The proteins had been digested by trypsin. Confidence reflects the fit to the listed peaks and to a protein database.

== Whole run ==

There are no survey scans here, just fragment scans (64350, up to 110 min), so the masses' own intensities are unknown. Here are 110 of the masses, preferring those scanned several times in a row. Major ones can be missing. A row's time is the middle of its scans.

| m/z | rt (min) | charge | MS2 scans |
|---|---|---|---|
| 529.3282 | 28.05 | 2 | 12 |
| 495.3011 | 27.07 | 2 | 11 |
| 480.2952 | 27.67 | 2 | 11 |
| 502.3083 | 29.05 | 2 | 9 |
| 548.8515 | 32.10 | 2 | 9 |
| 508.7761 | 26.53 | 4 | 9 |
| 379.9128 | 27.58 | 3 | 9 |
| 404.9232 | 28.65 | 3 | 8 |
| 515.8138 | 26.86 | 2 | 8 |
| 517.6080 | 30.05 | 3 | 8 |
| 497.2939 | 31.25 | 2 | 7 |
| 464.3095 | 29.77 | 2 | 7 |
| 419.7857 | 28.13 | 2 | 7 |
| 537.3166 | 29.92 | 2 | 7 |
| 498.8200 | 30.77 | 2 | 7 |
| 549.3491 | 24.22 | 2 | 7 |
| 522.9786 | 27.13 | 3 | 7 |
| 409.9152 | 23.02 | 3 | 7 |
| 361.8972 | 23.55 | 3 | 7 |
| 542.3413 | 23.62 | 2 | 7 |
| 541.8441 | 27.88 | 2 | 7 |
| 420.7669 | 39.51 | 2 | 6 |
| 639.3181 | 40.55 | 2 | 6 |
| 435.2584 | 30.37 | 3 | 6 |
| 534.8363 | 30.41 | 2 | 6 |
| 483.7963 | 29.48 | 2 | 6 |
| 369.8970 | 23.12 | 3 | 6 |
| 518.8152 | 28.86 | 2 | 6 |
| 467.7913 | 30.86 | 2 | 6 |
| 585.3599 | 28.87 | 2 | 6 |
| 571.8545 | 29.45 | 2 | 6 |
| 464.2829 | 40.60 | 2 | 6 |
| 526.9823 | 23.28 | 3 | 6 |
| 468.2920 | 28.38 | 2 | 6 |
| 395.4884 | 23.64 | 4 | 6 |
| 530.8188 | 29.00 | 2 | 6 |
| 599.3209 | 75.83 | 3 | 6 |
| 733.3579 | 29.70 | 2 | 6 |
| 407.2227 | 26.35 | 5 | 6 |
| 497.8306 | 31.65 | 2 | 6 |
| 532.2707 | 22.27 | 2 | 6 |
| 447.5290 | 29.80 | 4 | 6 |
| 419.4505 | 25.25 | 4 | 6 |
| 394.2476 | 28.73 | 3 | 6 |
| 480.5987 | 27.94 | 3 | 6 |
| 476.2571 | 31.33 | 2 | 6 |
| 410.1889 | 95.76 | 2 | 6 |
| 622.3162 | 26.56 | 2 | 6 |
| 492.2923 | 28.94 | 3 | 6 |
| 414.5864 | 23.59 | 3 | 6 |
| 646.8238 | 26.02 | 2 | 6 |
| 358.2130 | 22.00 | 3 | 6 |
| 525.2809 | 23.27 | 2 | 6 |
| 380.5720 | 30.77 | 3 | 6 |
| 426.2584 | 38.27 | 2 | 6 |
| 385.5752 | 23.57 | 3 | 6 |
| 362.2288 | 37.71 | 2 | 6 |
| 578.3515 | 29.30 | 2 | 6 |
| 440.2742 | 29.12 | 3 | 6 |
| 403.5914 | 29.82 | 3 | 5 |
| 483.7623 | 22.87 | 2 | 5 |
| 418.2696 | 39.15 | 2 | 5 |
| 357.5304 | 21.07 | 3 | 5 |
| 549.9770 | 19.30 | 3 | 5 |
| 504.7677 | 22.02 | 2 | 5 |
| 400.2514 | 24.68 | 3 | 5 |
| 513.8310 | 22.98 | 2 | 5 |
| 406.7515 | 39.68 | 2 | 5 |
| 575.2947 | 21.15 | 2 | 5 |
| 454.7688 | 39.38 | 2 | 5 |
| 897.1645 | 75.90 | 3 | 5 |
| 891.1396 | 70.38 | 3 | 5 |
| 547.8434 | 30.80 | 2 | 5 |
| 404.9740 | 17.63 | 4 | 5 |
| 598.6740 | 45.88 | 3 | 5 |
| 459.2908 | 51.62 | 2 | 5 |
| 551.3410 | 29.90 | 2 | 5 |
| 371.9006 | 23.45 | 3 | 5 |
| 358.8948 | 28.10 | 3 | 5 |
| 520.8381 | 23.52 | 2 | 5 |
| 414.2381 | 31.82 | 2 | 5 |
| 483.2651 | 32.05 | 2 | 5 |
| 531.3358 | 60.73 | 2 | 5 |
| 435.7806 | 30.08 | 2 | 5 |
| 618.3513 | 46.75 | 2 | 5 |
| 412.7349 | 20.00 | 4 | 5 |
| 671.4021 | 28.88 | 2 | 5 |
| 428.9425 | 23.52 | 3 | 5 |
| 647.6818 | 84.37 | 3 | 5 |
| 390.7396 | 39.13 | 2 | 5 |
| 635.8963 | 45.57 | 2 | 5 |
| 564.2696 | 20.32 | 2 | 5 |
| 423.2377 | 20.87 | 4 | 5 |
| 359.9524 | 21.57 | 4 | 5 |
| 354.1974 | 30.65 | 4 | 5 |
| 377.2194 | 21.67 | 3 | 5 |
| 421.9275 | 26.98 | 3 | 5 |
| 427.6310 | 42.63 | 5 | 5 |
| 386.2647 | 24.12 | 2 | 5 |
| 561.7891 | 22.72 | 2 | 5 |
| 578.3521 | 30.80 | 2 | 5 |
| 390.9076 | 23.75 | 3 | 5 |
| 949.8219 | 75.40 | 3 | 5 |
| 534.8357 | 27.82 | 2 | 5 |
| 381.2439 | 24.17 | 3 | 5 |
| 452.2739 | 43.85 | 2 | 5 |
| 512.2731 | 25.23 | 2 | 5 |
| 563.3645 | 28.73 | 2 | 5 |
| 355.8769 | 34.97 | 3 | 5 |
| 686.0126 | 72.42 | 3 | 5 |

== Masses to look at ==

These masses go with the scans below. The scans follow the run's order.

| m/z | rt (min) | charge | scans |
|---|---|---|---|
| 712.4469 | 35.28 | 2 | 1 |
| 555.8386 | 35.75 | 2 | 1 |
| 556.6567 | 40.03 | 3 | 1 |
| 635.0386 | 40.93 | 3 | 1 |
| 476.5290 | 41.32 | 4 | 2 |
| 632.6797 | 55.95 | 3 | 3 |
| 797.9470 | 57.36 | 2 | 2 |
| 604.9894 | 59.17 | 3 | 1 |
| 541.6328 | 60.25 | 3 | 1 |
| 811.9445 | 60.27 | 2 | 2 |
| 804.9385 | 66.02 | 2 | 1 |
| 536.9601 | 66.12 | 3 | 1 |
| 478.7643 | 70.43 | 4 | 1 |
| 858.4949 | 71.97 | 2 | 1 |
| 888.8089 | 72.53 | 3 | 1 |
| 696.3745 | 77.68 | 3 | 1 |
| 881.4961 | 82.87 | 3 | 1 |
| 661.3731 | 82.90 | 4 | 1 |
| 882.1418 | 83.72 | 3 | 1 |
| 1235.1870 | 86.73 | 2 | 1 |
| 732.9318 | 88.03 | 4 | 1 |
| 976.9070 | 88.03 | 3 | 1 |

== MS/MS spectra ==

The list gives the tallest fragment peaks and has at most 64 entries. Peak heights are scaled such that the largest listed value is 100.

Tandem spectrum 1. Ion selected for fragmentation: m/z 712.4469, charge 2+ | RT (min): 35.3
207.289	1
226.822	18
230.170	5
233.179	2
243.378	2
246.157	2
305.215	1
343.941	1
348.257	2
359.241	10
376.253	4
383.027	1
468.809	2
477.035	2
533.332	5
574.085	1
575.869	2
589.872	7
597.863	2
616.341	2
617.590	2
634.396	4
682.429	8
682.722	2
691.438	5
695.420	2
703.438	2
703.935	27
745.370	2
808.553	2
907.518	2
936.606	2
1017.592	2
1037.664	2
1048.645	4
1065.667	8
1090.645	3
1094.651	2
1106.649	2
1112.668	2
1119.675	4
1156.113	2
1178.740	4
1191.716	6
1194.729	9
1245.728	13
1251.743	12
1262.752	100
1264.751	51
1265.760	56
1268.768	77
Best match: (tmtpro)-AK(tmtpro)QEIAR (prob. 95%)
Fragment annotation: 246.157 (y(2)+), 359.241 (y(3)+), 616.341 (y(5)+), 1048.645 (y(6)+), 376.253 (b(1)+), 808.553 (b(2)+), 936.606 (b(3)+), 1065.667 (b(4)+), 533.332 (b(4)++), 1178.740 (b(5)+), 589.872 (b(5)++), 348.257 (a(1)+), 1037.664 (a(4)+), 703.438 (parent-H2O++), 703.935 (parent-NH3++), 305.215 (tag ion)

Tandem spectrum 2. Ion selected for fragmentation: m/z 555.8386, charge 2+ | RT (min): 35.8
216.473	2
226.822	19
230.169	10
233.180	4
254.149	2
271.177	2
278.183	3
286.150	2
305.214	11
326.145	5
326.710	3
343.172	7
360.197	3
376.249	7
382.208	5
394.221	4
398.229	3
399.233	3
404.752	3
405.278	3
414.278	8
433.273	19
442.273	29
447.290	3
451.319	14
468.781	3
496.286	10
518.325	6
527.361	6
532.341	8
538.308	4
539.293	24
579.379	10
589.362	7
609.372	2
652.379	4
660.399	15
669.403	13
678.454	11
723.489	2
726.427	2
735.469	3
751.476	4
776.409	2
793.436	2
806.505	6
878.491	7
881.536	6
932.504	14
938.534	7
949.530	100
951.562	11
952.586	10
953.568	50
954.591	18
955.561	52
Best match: (tmtpro)-HLPVGQR (prob. 85%)
Fragment annotation: 360.197 (y(3)+), 669.403 (y(6)+), 442.273 (b(1)+), 751.476 (b(4)+), 404.752 (b(5)++), 468.781 (b(6)++), 286.150 (y(2)-NH3+), 343.172 (y(3)-NH3+), 539.293 (y(5)-NH3+), 652.379 (y(6)-NH3+), 414.278 (a(1)+), 527.361 (a(2)+), 305.214 (tag ion)

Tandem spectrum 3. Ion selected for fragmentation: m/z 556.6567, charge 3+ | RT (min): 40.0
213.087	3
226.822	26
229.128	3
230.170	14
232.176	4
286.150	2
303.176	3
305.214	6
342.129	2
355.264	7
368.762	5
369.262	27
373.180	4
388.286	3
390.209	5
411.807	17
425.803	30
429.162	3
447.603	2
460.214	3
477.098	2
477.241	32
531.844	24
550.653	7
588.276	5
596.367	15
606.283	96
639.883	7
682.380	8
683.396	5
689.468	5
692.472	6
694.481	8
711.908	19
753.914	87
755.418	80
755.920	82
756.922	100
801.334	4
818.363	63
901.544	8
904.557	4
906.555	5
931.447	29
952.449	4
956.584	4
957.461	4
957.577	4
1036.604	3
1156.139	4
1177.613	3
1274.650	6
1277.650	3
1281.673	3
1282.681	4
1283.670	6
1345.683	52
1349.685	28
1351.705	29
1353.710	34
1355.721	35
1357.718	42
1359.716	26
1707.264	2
Best match: (tmtpro)-K(tmtpro)LPDESSGAR (prob. 99%)
Fragment annotation: 303.176 (y(3)+), 390.209 (y(4)+), 477.241 (y(5)+), 606.283 (y(6)+), 818.363 (y(8)+), 931.447 (y(9)+), 369.262 (b(1)++), 425.803 (b(2)++), 531.844 (b(4)++), 596.367 (b(5)++), 639.883 (b(6)++), 683.396 (b(7)++), 711.908 (b(8)++), 229.128 (y(2)-NH3+), 286.150 (y(3)-NH3+), 373.180 (y(4)-NH3+), 460.214 (y(5)-NH3+), 588.276 (y(6)-H2O+), 801.334 (y(8)-NH3+), 550.653 (parent-H2O+++), 342.129 (internal PDE), 429.162 (internal PDES), 305.214 (tag ion)

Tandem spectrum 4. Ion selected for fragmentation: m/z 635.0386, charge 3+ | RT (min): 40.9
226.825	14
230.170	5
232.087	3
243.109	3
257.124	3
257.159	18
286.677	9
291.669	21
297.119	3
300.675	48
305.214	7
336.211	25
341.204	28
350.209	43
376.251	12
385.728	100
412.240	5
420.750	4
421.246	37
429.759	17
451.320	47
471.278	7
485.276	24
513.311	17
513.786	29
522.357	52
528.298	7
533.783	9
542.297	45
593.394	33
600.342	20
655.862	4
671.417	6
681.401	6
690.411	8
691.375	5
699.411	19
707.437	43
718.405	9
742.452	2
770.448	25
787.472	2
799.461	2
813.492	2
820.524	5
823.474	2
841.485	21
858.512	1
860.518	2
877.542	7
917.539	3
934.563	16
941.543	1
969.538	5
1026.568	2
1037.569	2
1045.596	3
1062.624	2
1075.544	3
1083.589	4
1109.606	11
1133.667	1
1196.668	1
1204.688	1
Best match: (tmtpro)-AHSVAAQGGINAAK(tmtpro) (prob. 99%)
Fragment annotation: 451.320 (y(1)+), 522.357 (y(2)+), 593.394 (y(3)+), 707.437 (y(4)+), 820.524 (y(5)+), 877.542 (y(6)+), 934.563 (y(7)+), 1062.624 (y(8)+), 1133.667 (y(9)+), 1204.688 (y(10)+), 376.251 (b(1)+), 513.311 (b(2)+), 257.159 (b(2)++), 600.342 (b(3)+), 300.675 (b(3)++), 699.411 (b(4)+), 350.209 (b(4)++), 770.448 (b(5)+), 385.728 (b(5)++), 841.485 (b(6)+), 421.246 (b(6)++), 969.538 (b(7)+), 485.276 (b(7)++), 1026.568 (b(8)+), 513.786 (b(8)++), 1083.589 (b(9)+), 542.297 (b(9)++), 1196.668 (b(10)+), 655.862 (b(11)++), 691.375 (b(12)++), 690.411 (y(4)-NH3+), 860.518 (y(6)-NH3+), 917.539 (y(7)-NH3+), 1045.596 (y(8)-NH3+), 291.669 (b(3)-H2O++), 681.401 (b(4)-H2O+), 341.204 (b(4)-H2O++), 823.474 (b(6)-H2O+), 412.240 (b(6)-H2O++), 533.783 (b(9)-NH3++), 671.417 (a(4)+), 742.452 (a(5)+), 813.492 (a(6)+), 941.543 (a(7)+), 243.109 (internal QGG), 257.124 (internal AQG), 305.214 (tag ion)

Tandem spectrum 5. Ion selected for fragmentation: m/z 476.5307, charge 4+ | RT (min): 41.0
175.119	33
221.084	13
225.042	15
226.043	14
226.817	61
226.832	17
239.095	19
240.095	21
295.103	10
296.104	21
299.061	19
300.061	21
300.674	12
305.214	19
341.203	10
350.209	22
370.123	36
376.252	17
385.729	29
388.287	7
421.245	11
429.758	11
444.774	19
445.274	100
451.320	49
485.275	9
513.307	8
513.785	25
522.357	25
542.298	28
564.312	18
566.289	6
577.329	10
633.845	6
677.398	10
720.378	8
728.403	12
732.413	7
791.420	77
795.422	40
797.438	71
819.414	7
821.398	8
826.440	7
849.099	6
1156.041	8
The same neutral mass as scan 4, in a different charge state and at about the same time. The peaks in common include scan 4's b(4)++, b(5)++, b(6)++, b(7)++, b(8)++, b(9)++, y(1)+ and y(2)+.
Best match: (tmtpro)-AHSVAAQGGINAAK(tmtpro) (prob. 99%)
Fragment annotation: 451.320 (y(1)+), 522.357 (y(2)+), 376.252 (b(1)+), 513.307 (b(2)+), 300.674 (b(3)++), 350.209 (b(4)++), 385.729 (b(5)++), 421.245 (b(6)++), 485.275 (b(7)++), 513.785 (b(8)++), 542.298 (b(9)++), 341.203 (b(4)-H2O++), 305.214 (tag ion)

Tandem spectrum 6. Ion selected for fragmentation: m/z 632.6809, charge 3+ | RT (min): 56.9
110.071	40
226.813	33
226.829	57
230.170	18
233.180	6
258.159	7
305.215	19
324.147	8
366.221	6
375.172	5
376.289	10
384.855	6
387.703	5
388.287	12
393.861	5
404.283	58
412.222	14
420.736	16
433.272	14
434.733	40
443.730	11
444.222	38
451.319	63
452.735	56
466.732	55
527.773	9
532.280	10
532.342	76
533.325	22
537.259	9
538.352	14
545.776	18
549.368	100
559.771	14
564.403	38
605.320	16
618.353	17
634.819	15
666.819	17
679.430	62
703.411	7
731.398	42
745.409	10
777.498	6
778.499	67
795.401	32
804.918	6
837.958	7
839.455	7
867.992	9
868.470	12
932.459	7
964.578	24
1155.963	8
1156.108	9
Best match: (tmtpro)-GAM(ox)TNHWVDIK(tmtpro) (prob. 99%)
Fragment annotation: 451.319 (y(1)+), 564.403 (y(2)+), 679.430 (y(3)+), 778.499 (y(4)+), 964.578 (y(5)+), 433.272 (b(2)+), 795.401 (b(5)+), 932.459 (b(6)+), 466.732 (b(6)++), 559.771 (b(7)++), 666.819 (b(9)++), 731.398 (b(5)-CH4SO+), 537.259 (internal NHWV), 110.071 (immonium H), 305.215 (tag ion)

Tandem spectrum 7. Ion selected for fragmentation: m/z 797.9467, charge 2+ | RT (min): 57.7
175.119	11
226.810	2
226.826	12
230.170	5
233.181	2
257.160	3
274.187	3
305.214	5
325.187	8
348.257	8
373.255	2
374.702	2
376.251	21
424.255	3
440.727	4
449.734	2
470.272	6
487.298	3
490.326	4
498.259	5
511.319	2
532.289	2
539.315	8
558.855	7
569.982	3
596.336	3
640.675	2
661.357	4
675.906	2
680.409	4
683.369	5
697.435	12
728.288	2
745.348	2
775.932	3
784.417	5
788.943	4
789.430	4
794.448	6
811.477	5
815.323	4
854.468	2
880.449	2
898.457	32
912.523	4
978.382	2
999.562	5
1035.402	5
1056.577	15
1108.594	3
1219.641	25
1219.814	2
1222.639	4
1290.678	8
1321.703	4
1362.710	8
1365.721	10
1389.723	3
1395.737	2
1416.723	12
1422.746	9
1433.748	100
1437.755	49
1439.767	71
Best match: (tmtpro)-AYGSTNPINVVR (prob. 99%)
Fragment annotation: 175.119 (y(1)+), 274.187 (y(2)+), 373.255 (y(3)+), 487.298 (y(4)+), 697.435 (y(6)+), 811.477 (y(7)+), 912.523 (y(8)+), 999.562 (y(9)+), 1056.577 (y(10)+), 1219.641 (y(11)+), 376.251 (b(1)+), 539.315 (b(2)+), 596.336 (b(3)+), 683.369 (b(4)+), 784.417 (b(5)+), 898.457 (b(6)+), 1108.594 (b(8)+), 1222.639 (b(9)+), 1321.703 (b(10)+), 257.160 (y(2)-NH3+), 470.272 (y(4)-NH3+), 680.409 (y(6)-NH3+), 794.448 (y(7)-NH3+), 880.449 (b(6)-H2O+), 348.257 (a(1)+), 511.319 (a(2)+), 788.943 (parent-H2O++), 789.430 (parent-NH3++), 325.187 (internal NPI), 424.255 (internal PINV), 305.214 (tag ion)

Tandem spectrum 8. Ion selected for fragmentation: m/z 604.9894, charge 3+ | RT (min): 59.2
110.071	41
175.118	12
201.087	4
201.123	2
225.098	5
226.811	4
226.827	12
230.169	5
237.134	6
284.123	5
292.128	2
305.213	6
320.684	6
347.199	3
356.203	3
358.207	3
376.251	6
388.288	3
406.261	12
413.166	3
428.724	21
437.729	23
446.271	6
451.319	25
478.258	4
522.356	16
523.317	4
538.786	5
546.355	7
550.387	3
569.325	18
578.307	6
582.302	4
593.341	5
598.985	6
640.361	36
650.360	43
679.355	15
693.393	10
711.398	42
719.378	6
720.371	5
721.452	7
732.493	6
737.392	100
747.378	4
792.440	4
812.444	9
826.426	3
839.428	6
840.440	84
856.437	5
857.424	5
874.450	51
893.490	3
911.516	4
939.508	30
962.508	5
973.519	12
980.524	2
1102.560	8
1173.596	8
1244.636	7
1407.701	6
Best match: (tmtpro)-TYAAEVHSGFASLR (prob. 99%)
Fragment annotation: 175.118 (y(1)+), 446.271 (y(4)+), 593.341 (y(5)+), 650.360 (y(6)+), 737.392 (y(7)+), 874.450 (y(8)+), 437.729 (y(8)++), 973.519 (y(9)+), 1102.560 (y(10)+), 1173.596 (y(11)+), 1244.636 (y(12)+), 1407.701 (y(13)+), 406.261 (b(1)+), 569.325 (b(2)+), 640.361 (b(3)+), 711.398 (b(4)+), 840.440 (b(5)+), 939.508 (b(6)+), 538.786 (b(7)++), 582.302 (b(8)++), 358.207 (y(3)-NH3+), 719.378 (y(7)-H2O+), 720.371 (y(7)-NH3+), 856.437 (y(8)-H2O+), 857.424 (y(8)-NH3+), 428.724 (y(8)-H2O++), 478.258 (y(9)-H2O++), 693.393 (b(4)-H2O+), 812.444 (a(5)+), 911.516 (a(6)+), 598.985 (parent-H2O+++), 201.087 (internal AE), 201.123 (internal SL), 225.098 (internal HS), 237.134 (internal VH), 292.128 (internal SGF), 110.071 (immonium H), 305.213 (tag ion)

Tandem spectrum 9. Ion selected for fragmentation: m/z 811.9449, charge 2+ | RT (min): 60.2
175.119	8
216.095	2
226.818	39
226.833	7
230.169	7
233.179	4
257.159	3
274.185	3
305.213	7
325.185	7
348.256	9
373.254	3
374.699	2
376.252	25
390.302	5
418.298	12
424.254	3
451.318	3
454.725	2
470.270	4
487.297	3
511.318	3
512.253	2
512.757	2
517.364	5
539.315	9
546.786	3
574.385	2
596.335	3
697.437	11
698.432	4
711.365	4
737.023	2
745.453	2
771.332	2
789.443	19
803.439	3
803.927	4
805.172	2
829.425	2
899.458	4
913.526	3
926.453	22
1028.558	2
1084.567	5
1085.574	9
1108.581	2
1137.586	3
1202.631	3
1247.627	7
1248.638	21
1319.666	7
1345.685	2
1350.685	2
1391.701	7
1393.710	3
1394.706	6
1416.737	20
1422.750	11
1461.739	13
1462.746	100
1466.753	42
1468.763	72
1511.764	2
Relative to scan 7, this peptide measures about 28.00 Da heavier. The peaks in common include that scan's b(1)+, b(2)+, b(3)+, y(1)+, y(2)+, y(3)+, y(4)+ and y(6)+. Moved by the same mass: that scan's b(4)+ to 711.365, b(6)+ to 926.453, y(10)+ to 1084.567, y(11)+ to 1247.627.
Best match: (tmtpro)-AYGS(fo)TNPINVVR (prob. 85%)
Fragment annotation: 175.119 (y(1)+), 274.185 (y(2)+), 373.254 (y(3)+), 487.297 (y(4)+), 697.437 (y(6)+), 1084.567 (y(10)+), 1247.627 (y(11)+), 376.252 (b(1)+), 539.315 (b(2)+), 596.335 (b(3)+), 711.365 (b(4)+), 926.453 (b(6)+), 257.159 (y(2)-NH3+), 470.270 (y(4)-NH3+), 348.256 (a(1)+), 511.318 (a(2)+), 803.439 (parent-NH3++), 325.185 (internal NPI), 424.254 (internal PINV), 305.213 (tag ion)

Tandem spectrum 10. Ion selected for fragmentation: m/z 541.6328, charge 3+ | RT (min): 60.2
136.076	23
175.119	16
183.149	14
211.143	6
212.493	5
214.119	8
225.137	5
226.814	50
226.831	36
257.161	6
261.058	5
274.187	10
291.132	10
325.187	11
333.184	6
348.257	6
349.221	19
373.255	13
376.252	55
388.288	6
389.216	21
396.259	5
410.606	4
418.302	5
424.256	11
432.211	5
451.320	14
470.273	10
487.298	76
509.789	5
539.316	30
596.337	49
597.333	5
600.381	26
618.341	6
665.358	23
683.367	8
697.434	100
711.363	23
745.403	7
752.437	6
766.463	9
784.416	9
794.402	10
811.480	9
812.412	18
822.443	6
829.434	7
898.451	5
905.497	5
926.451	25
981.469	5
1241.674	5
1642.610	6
Same neutral mass as scan 9, in a different charge state and at about the same time. A modification may sit on another residue here, which would move the fragments between the two sites. Shared peaks include scan 9's b(2)+, b(3)+, b(6)+, y(1)+, y(2)+, y(3)+, y(4)+ and y(6)+.
Best match: (tmtpro)-AYGST(fo)NPINVVR (prob. 80%); or (tmtpro)-AYGS(fo)TNPINVVR (prob. 10%)
The peaks do not settle the modification site.
Fragment annotation, assuming the first: 175.119 (y(1)+), 274.187 (y(2)+), 373.255 (y(3)+), 487.298 (y(4)+), 600.381 (y(5)+), 697.434 (y(6)+), 349.221 (y(6)++), 811.480 (y(7)+), 376.252 (b(1)+), 539.316 (b(2)+), 596.337 (b(3)+), 683.367 (b(4)+), 812.412 (b(5)+), 926.451 (b(6)+), 257.161 (y(2)-NH3+), 470.273 (y(4)-NH3+), 665.358 (b(4)-H2O+), 794.402 (b(5)-H2O+), 348.257 (a(1)+), 784.416 (a(5)+), 183.149 (internal PI-CO), 211.143 (internal PI), 214.119 (internal NV), 325.187 (internal NPI), 424.256 (internal PINV), 136.076 (immonium Y)

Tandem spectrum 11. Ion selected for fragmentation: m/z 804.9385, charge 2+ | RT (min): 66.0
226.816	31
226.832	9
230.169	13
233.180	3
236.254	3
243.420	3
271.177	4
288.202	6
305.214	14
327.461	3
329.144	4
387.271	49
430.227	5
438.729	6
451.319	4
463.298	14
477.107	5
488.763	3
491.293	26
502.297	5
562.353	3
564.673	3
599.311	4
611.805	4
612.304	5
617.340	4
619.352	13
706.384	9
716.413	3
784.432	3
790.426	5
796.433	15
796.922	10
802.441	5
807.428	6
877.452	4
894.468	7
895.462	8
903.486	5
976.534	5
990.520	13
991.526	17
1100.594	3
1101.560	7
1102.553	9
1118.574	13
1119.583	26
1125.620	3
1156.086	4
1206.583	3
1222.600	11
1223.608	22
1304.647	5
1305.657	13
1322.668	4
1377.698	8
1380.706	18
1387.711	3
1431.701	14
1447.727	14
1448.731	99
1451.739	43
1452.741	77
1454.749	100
Best match: (tmtpro)-WQSTSVNDVLR (prob. 99%)
Fragment annotation: 288.202 (y(2)+), 387.271 (y(3)+), 502.297 (y(4)+), 802.441 (y(7)+), 903.486 (y(8)+), 990.520 (y(9)+), 1118.574 (y(10)+), 491.293 (b(1)+), 619.352 (b(2)+), 706.384 (b(3)+), 807.428 (b(4)+), 894.468 (b(5)+), 1222.600 (b(8)+), 271.177 (y(2)-NH3+), 599.311 (y(5)-NH3+), 784.432 (y(7)-H2O+), 1101.560 (y(10)-NH3+), 1304.647 (b(9)-NH3+), 463.298 (a(1)+), 329.144 (internal VND), 305.214 (tag ion)

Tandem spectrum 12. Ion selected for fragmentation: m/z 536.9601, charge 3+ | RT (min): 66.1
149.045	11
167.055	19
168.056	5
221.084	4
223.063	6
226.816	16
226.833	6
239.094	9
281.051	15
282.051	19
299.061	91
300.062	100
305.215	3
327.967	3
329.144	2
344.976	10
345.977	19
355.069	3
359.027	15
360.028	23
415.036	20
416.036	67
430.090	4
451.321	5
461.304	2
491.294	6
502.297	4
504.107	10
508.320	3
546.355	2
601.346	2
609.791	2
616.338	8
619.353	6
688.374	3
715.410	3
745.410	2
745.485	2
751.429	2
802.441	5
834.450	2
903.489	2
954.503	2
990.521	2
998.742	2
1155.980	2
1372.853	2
Same neutral mass as scan 11, at another charge and at about the same time. The peaks in common include that scan's b(1)+, b(2)+, y(4)+, y(7)+, y(8)+ and y(9)+.
Best match: (tmtpro)-WQSTSVNDVLR (prob. 90%)
Fragment annotation: 502.297 (y(4)+), 616.338 (y(5)+), 715.410 (y(6)+), 802.441 (y(7)+), 903.489 (y(8)+), 990.521 (y(9)+), 491.294 (b(1)+), 619.353 (b(2)+), 601.346 (b(2)-H2O+), 688.374 (b(3)-H2O+), 305.215 (tag ion)

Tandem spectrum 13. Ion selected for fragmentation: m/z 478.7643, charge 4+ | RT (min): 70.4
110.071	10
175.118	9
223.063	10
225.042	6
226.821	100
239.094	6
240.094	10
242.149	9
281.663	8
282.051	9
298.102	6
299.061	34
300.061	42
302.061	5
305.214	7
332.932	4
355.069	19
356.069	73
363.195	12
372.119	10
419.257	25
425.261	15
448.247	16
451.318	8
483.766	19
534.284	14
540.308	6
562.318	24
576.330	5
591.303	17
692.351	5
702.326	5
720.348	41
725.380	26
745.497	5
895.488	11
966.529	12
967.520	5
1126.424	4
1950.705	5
Best match: (tmtpro)-NDGEILAGIYHHLR (prob. 99%)
Fragment annotation: 175.118 (y(1)+), 425.261 (y(3)+), 562.318 (y(4)+), 281.663 (y(4)++), 725.380 (y(5)+), 363.195 (y(5)++), 895.488 (y(7)+), 448.247 (y(7)++), 966.529 (y(8)+), 483.766 (y(8)++), 540.308 (y(9)++), 419.257 (b(1)+), 534.284 (b(2)+), 591.303 (b(3)+), 720.348 (b(4)+), 692.351 (a(4)+), 242.149 (internal LAG), 110.071 (immonium H), 305.214 (tag ion)

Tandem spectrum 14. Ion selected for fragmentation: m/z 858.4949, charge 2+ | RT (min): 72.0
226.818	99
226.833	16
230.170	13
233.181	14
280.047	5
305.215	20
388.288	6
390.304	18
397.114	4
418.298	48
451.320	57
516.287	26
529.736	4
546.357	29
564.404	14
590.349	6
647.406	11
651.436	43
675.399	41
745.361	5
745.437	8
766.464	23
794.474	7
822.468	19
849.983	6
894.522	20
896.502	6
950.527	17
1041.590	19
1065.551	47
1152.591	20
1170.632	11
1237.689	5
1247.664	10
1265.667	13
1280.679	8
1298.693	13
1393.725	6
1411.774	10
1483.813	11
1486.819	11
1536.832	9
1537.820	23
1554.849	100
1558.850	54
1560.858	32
Best match: (tmtpro)-LQEFQDSLK(tmtpro) (prob. 99%)
Fragment annotation: 451.320 (y(1)+), 564.404 (y(2)+), 651.436 (y(3)+), 766.464 (y(4)+), 894.522 (y(5)+), 1041.590 (y(6)+), 1170.632 (y(7)+), 1298.693 (y(8)+), 418.298 (b(1)+), 546.357 (b(2)+), 675.399 (b(3)+), 822.468 (b(4)+), 950.527 (b(5)+), 1065.551 (b(6)+), 1152.591 (b(7)+), 1265.667 (b(8)+), 1280.679 (y(8)-H2O+), 1247.664 (b(8)-H2O+), 390.304 (a(1)+), 647.406 (a(3)+), 794.474 (a(4)+), 849.983 (parent-NH3++), 305.215 (tag ion)

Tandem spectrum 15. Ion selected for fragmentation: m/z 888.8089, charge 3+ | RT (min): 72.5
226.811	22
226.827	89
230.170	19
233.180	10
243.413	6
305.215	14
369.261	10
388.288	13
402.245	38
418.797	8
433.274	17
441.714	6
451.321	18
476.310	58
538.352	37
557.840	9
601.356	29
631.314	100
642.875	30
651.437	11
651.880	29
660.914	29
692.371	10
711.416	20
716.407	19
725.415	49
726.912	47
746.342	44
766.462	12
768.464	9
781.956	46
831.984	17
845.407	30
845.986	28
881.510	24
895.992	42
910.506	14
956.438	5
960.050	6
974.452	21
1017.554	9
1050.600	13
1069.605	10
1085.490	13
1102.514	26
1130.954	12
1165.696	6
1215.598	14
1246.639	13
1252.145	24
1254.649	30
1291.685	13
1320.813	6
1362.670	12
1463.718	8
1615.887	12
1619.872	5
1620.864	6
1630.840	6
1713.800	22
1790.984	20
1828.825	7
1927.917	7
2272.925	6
Best match: (tmtpro)-K(tmtpro)VDYSTFLQEVN(deam)NDQVR (prob. 99%)
Fragment annotation: 402.245 (y(3)+), 631.314 (y(5)+), 746.342 (y(6)+), 845.407 (y(7)+), 974.452 (y(8)+), 1102.514 (y(9)+), 1215.598 (y(10)+), 1362.670 (y(11)+), 1463.718 (y(12)+), 1713.800 (y(14)+), 1828.825 (y(15)+), 1927.917 (y(16)+), 369.261 (b(1)++), 418.797 (b(2)++), 476.310 (b(3)++), 557.840 (b(4)++), 601.356 (b(5)++), 651.880 (b(6)++), 725.415 (b(7)++), 781.956 (b(8)++), 845.986 (b(9)++), 910.506 (b(10)++), 960.050 (b(11)++), 1017.554 (b(12)++), 956.438 (y(8)-H2O+), 1085.490 (y(9)-NH3+), 642.875 (b(6)-H2O++), 716.407 (b(7)-H2O++), 305.215 (tag ion)

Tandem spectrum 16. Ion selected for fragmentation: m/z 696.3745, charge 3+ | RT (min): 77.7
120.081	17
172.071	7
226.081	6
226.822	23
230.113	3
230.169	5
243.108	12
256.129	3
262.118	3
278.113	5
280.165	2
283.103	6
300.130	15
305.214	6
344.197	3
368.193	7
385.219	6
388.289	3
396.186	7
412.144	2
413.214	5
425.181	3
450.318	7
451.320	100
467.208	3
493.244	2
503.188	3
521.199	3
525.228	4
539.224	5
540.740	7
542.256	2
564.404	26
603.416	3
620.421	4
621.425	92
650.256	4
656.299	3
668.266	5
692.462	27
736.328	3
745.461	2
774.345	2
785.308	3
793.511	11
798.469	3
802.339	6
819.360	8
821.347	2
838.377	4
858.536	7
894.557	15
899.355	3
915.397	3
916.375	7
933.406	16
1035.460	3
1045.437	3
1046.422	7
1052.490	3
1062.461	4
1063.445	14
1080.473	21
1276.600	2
Best match: NGAGIENYNFITTAGLK(tmtpro) (prob. 99%)
Fragment annotation: 451.320 (y(1)+), 564.404 (y(2)+), 621.425 (y(3)+), 692.462 (y(4)+), 793.511 (y(5)+), 894.557 (y(6)+), 172.071 (b(2)+), 243.108 (b(3)+), 300.130 (b(4)+), 413.214 (b(5)+), 542.256 (b(6)+), 656.299 (b(7)+), 819.360 (b(8)+), 933.406 (b(9)+), 1080.473 (b(10)+), 603.416 (y(3)-H2O+), 226.081 (b(3)-NH3+), 283.103 (b(4)-NH3+), 396.186 (b(5)-NH3+), 525.228 (b(6)-NH3+), 802.339 (b(8)-NH3+), 915.397 (b(9)-H2O+), 916.375 (b(9)-NH3+), 1062.461 (b(10)-H2O+), 1063.445 (b(10)-NH3+), 1276.600 (b(12)-H2O+), 385.219 (a(5)+), 230.113 (internal TAG), 262.118 (internal NF), 278.113 (internal NY), 425.181 (internal YNF), 521.199 (internal ENYN), 539.224 (internal NYNF), 120.081 (immonium F), 305.214 (tag ion)

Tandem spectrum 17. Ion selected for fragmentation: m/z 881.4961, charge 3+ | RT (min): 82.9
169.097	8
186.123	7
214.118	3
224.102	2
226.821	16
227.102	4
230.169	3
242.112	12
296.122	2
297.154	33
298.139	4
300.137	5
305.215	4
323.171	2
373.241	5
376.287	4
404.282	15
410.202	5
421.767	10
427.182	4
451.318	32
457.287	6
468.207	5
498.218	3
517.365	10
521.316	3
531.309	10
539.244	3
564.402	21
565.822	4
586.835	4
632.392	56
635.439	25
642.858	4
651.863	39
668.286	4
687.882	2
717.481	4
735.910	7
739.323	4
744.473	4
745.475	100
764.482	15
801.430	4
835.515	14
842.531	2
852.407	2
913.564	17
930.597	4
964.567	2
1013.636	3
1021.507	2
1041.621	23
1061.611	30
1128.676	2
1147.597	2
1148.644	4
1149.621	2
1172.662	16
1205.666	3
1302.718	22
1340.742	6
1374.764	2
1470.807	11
Best match: (tmtpro)-VIDLPAQMPAPGSPEAEALK(tmtpro) (prob. 99%)
Fragment annotation: 451.318 (y(1)+), 564.402 (y(2)+), 635.439 (y(3)+), 764.482 (y(4)+), 835.515 (y(5)+), 964.567 (y(6)+), 1061.611 (y(7)+), 531.309 (y(7)++), 1148.644 (y(8)+), 1205.666 (y(9)+), 1302.718 (y(10)+), 651.863 (y(10)++), 1470.807 (y(12)+), 735.910 (y(12)++), 801.430 (y(13)++), 404.282 (b(1)+), 517.365 (b(2)+), 632.392 (b(3)+), 745.475 (b(4)+), 842.531 (b(5)+), 913.564 (b(6)+), 1041.621 (b(7)+), 1172.662 (b(8)+), 1340.742 (b(10)+), 565.822 (y(8)-H2O++), 642.858 (y(10)-H2O++), 376.287 (a(1)+), 717.481 (a(4)+), 169.097 (internal PA), 224.102 (internal PGS-H2O), 227.102 (internal PE), 242.112 (internal PGS), 297.154 (internal PAQ), 298.139 (internal PEA), 300.137 (internal MPA), 323.171 (internal PAPG), 410.202 (internal PAPGS), 427.182 (internal PEAE), 468.207 (internal PGSPE), 498.218 (internal PEAEA), 539.244 (internal PGSPEA), 305.215 (tag ion)

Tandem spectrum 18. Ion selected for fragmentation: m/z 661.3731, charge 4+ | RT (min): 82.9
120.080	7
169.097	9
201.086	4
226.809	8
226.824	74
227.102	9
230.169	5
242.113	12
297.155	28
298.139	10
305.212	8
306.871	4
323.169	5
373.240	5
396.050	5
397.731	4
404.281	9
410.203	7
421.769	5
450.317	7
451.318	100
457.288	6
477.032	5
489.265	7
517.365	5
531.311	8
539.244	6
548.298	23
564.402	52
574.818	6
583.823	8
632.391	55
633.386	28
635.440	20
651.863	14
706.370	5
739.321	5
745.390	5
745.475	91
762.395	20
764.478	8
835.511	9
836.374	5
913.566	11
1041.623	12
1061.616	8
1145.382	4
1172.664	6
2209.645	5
Same neutral mass as scan 17, at another charge and at about the same time. Recurring here: scan 17's y(1)+, y(2)+, y(3)+, y(4)+, y(5)+, y(7)+, y(7)++ and y(10)++.
Best match: (tmtpro)-VIDLPAQMPAPGSPEAEALK(tmtpro) (prob. 99%)
Fragment annotation: 451.318 (y(1)+), 564.402 (y(2)+), 635.440 (y(3)+), 764.478 (y(4)+), 835.511 (y(5)+), 1061.616 (y(7)+), 531.311 (y(7)++), 651.863 (y(10)++), 404.281 (b(1)+), 517.365 (b(2)+), 632.391 (b(3)+), 745.475 (b(4)+), 913.566 (b(6)+), 1041.623 (b(7)+), 1172.664 (b(8)+), 169.097 (internal PA), 201.086 (internal EA), 227.102 (internal PE), 242.113 (internal PGS), 297.155 (internal PAQ), 298.139 (internal PEA), 323.169 (internal PAPG), 410.203 (internal PAPGS), 539.244 (internal PGSPEA), 305.212 (tag ion)

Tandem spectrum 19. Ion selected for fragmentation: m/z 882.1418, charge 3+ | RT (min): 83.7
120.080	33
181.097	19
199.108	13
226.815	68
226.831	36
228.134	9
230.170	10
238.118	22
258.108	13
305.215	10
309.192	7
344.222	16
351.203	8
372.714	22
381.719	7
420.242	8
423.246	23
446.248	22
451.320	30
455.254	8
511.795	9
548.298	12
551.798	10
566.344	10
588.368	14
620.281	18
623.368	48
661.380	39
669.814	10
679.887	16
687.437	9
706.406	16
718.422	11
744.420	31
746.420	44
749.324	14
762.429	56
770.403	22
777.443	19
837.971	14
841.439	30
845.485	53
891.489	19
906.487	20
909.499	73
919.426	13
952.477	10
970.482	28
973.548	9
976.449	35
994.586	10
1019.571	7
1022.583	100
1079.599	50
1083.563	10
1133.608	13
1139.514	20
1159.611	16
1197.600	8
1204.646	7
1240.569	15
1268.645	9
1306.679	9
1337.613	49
Best match: (tmtpro)-DAGITFIGPTVANIEAM(ox)GDK(tmtpro) (prob. 99%)
Fragment annotation: 451.320 (y(1)+), 566.344 (y(2)+), 623.368 (y(3)+), 770.403 (y(4)+), 841.439 (y(5)+), 970.482 (y(6)+), 1083.563 (y(7)+), 1197.600 (y(8)+), 1268.645 (y(9)+), 420.242 (b(1)+), 548.298 (b(3)+), 661.380 (b(4)+), 762.429 (b(5)+), 909.499 (b(6)+), 1022.583 (b(7)+), 1079.599 (b(8)+), 706.406 (y(4)-CH4SO+), 777.443 (y(5)-CH4SO+), 906.487 (y(6)-CH4SO+), 952.477 (y(6)-H2O+), 1019.571 (y(7)-CH4SO+), 1133.608 (y(8)-CH4SO+), 1204.646 (y(9)-CH4SO+), 744.420 (b(5)-H2O+), 891.489 (b(6)-H2O+), 994.586 (a(7)+), 181.097 (internal PT-H2O), 199.108 (internal PT), 228.134 (internal NI), 120.080 (immonium F), 305.215 (tag ion)

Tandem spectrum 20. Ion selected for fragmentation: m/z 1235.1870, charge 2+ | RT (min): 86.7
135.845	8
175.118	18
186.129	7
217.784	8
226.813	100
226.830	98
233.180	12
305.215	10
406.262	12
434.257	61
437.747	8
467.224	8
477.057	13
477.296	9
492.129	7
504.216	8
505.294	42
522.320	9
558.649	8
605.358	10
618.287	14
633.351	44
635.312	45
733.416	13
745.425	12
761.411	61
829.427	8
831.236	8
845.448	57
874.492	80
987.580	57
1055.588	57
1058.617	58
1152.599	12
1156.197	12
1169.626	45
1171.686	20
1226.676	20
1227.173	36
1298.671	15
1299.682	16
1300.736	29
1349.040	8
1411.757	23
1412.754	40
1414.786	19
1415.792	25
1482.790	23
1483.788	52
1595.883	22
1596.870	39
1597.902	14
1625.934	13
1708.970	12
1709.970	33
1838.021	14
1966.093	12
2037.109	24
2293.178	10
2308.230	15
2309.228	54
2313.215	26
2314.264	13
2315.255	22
Best match: (tmtpro)-EAQQLLALENPLPLPAYER (prob. 99%)
Fragment annotation: 175.118 (y(1)+), 467.224 (y(3)+), 635.312 (y(5)+), 845.448 (y(7)+), 1055.588 (y(9)+), 1169.626 (y(10)+), 1298.671 (y(11)+), 1411.757 (y(12)+), 1482.790 (y(13)+), 1595.883 (y(14)+), 1708.970 (y(15)+), 434.257 (b(1)+), 505.294 (b(2)+), 633.351 (b(3)+), 761.411 (b(4)+), 874.492 (b(5)+), 987.580 (b(6)+), 1058.617 (b(7)+), 1171.686 (b(8)+), 1300.736 (b(9)+), 1414.786 (b(10)+), 618.287 (y(5)-NH3+), 1152.599 (y(10)-NH3+), 406.262 (a(1)+), 477.296 (a(2)+), 605.358 (a(3)+), 733.416 (a(4)+), 1226.676 (parent-NH3++), 305.215 (tag ion), 1227.173 (parent-NH3++ isotope), 1299.682 (y(11)+ isotope), 1412.754 (y(12)+ isotope), 1415.792 (b(10)+ isotope)

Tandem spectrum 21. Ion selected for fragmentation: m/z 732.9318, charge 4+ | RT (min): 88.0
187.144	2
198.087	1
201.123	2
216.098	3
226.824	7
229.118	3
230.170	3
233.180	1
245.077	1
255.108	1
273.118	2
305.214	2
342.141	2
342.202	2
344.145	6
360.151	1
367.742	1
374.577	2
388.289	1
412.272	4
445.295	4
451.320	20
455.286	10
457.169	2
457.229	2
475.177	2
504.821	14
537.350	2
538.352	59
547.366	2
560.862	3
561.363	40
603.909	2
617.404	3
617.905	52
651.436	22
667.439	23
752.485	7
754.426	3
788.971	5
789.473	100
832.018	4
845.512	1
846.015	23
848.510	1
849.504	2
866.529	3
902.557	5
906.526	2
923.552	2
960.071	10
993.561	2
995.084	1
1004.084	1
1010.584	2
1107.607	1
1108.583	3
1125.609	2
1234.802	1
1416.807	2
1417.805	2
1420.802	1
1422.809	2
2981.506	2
Best match: (tmtpro)-GK(tmtpro)DVLIVEDIIDSGNTLSK(tmtpro) (prob. 99%)
Fragment annotation: 451.320 (y(1)+), 538.352 (y(2)+), 651.436 (y(3)+), 752.485 (y(4)+), 866.529 (y(5)+), 923.552 (y(6)+), 1010.584 (y(7)+), 1125.609 (y(8)+), 455.286 (b(3)++), 504.821 (b(4)++), 561.363 (b(5)++), 1234.802 (b(6)+), 617.905 (b(6)++), 667.439 (b(7)++), 789.473 (b(9)++), 846.015 (b(10)++), 902.557 (b(11)++), 960.071 (b(12)++), 367.742 (y(4)-H2O++), 848.510 (y(5)-H2O+), 849.504 (y(5)-NH3+), 906.526 (y(6)-NH3+), 993.561 (y(7)-NH3+), 1107.607 (y(8)-H2O+), 1108.583 (y(8)-NH3+), 198.087 (internal NT-H2O), 201.123 (internal LS), 216.098 (internal NT), 229.118 (internal VE), 245.077 (internal ED), 255.108 (internal GNT-H2O), 273.118 (internal GNT), 342.202 (internal IVE), 344.145 (internal VED), 360.151 (internal SGNT), 457.229 (internal IVED), 305.214 (tag ion)

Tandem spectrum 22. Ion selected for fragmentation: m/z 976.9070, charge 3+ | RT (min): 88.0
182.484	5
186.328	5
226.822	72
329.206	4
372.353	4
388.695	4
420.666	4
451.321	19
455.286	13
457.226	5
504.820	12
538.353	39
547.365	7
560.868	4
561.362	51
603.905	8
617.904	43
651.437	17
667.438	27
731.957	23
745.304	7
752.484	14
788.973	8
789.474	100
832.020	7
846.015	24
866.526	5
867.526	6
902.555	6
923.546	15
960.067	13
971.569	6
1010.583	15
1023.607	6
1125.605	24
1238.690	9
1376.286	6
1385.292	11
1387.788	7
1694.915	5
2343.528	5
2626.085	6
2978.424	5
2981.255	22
The same neutral mass as scan 21, in a different charge state and at about the same time. The peaks in common include that scan's y(1)+, y(2)+, y(3)+, y(4)+, y(5)+, y(6)+, y(7)+ and y(8)+.
Best match: (tmtpro)-GK(tmtpro)DVLIVEDIIDSGNTLSK(tmtpro) (prob. 99%)
Fragment annotation: 451.321 (y(1)+), 538.353 (y(2)+), 651.437 (y(3)+), 752.484 (y(4)+), 866.526 (y(5)+), 923.546 (y(6)+), 1010.583 (y(7)+), 1125.605 (y(8)+), 1238.690 (y(9)+), 1694.915 (y(13)+), 455.286 (b(3)++), 504.820 (b(4)++), 561.362 (b(5)++), 617.904 (b(6)++), 667.438 (b(7)++), 731.957 (b(8)++), 789.474 (b(9)++), 846.015 (b(10)++), 902.555 (b(11)++), 960.067 (b(12)++), 457.226 (internal IVED)

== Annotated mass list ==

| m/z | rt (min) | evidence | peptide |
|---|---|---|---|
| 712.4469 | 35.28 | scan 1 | (tmtpro)-AK(tmtpro)QEIAR |
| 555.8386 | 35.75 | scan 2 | (tmtpro)-HLPVGQR |
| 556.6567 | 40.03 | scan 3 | (tmtpro)-K(tmtpro)LPDESSGAR |
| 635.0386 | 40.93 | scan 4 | (tmtpro)-AHSVAAQGGINAAK(tmtpro) |
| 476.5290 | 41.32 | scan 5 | (tmtpro)-AHSVAAQGGINAAK(tmtpro) |
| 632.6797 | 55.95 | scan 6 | (tmtpro)-GAM(ox)TNHWVDIK(tmtpro) |
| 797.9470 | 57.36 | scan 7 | (tmtpro)-AYGSTNPINVVR |
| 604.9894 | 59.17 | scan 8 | (tmtpro)-TYAAEVHSGFASLR |
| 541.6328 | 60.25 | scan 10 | (tmtpro)-AYGST(fo)NPINVVR (site uncertain) |
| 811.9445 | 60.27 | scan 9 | (tmtpro)-AYGS(fo)TNPINVVR |
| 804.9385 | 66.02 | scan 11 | (tmtpro)-WQSTSVNDVLR |
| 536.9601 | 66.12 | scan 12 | (tmtpro)-WQSTSVNDVLR |
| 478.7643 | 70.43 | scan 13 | (tmtpro)-NDGEILAGIYHHLR |
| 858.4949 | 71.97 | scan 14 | (tmtpro)-LQEFQDSLK(tmtpro) |
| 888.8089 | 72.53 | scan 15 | (tmtpro)-K(tmtpro)VDYSTFLQEVN(deam)NDQVR |
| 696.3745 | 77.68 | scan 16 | NGAGIENYNFITTAGLK(tmtpro) |
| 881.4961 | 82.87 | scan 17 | (tmtpro)-VIDLPAQMPAPGSPEAEALK(tmtpro) |
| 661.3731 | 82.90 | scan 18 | (tmtpro)-VIDLPAQMPAPGSPEAEALK(tmtpro) |
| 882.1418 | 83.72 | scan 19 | (tmtpro)-DAGITFIGPTVANIEAM(ox)GDK(tmtpro) |
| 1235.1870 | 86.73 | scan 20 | (tmtpro)-EAQQLLALENPLPLPAYER |
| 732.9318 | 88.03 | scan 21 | (tmtpro)-GK(tmtpro)DVLIVEDIIDSGNTLSK(tmtpro) |
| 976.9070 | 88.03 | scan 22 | (tmtpro)-GK(tmtpro)DVLIVEDIIDSGNTLSK(tmtpro) |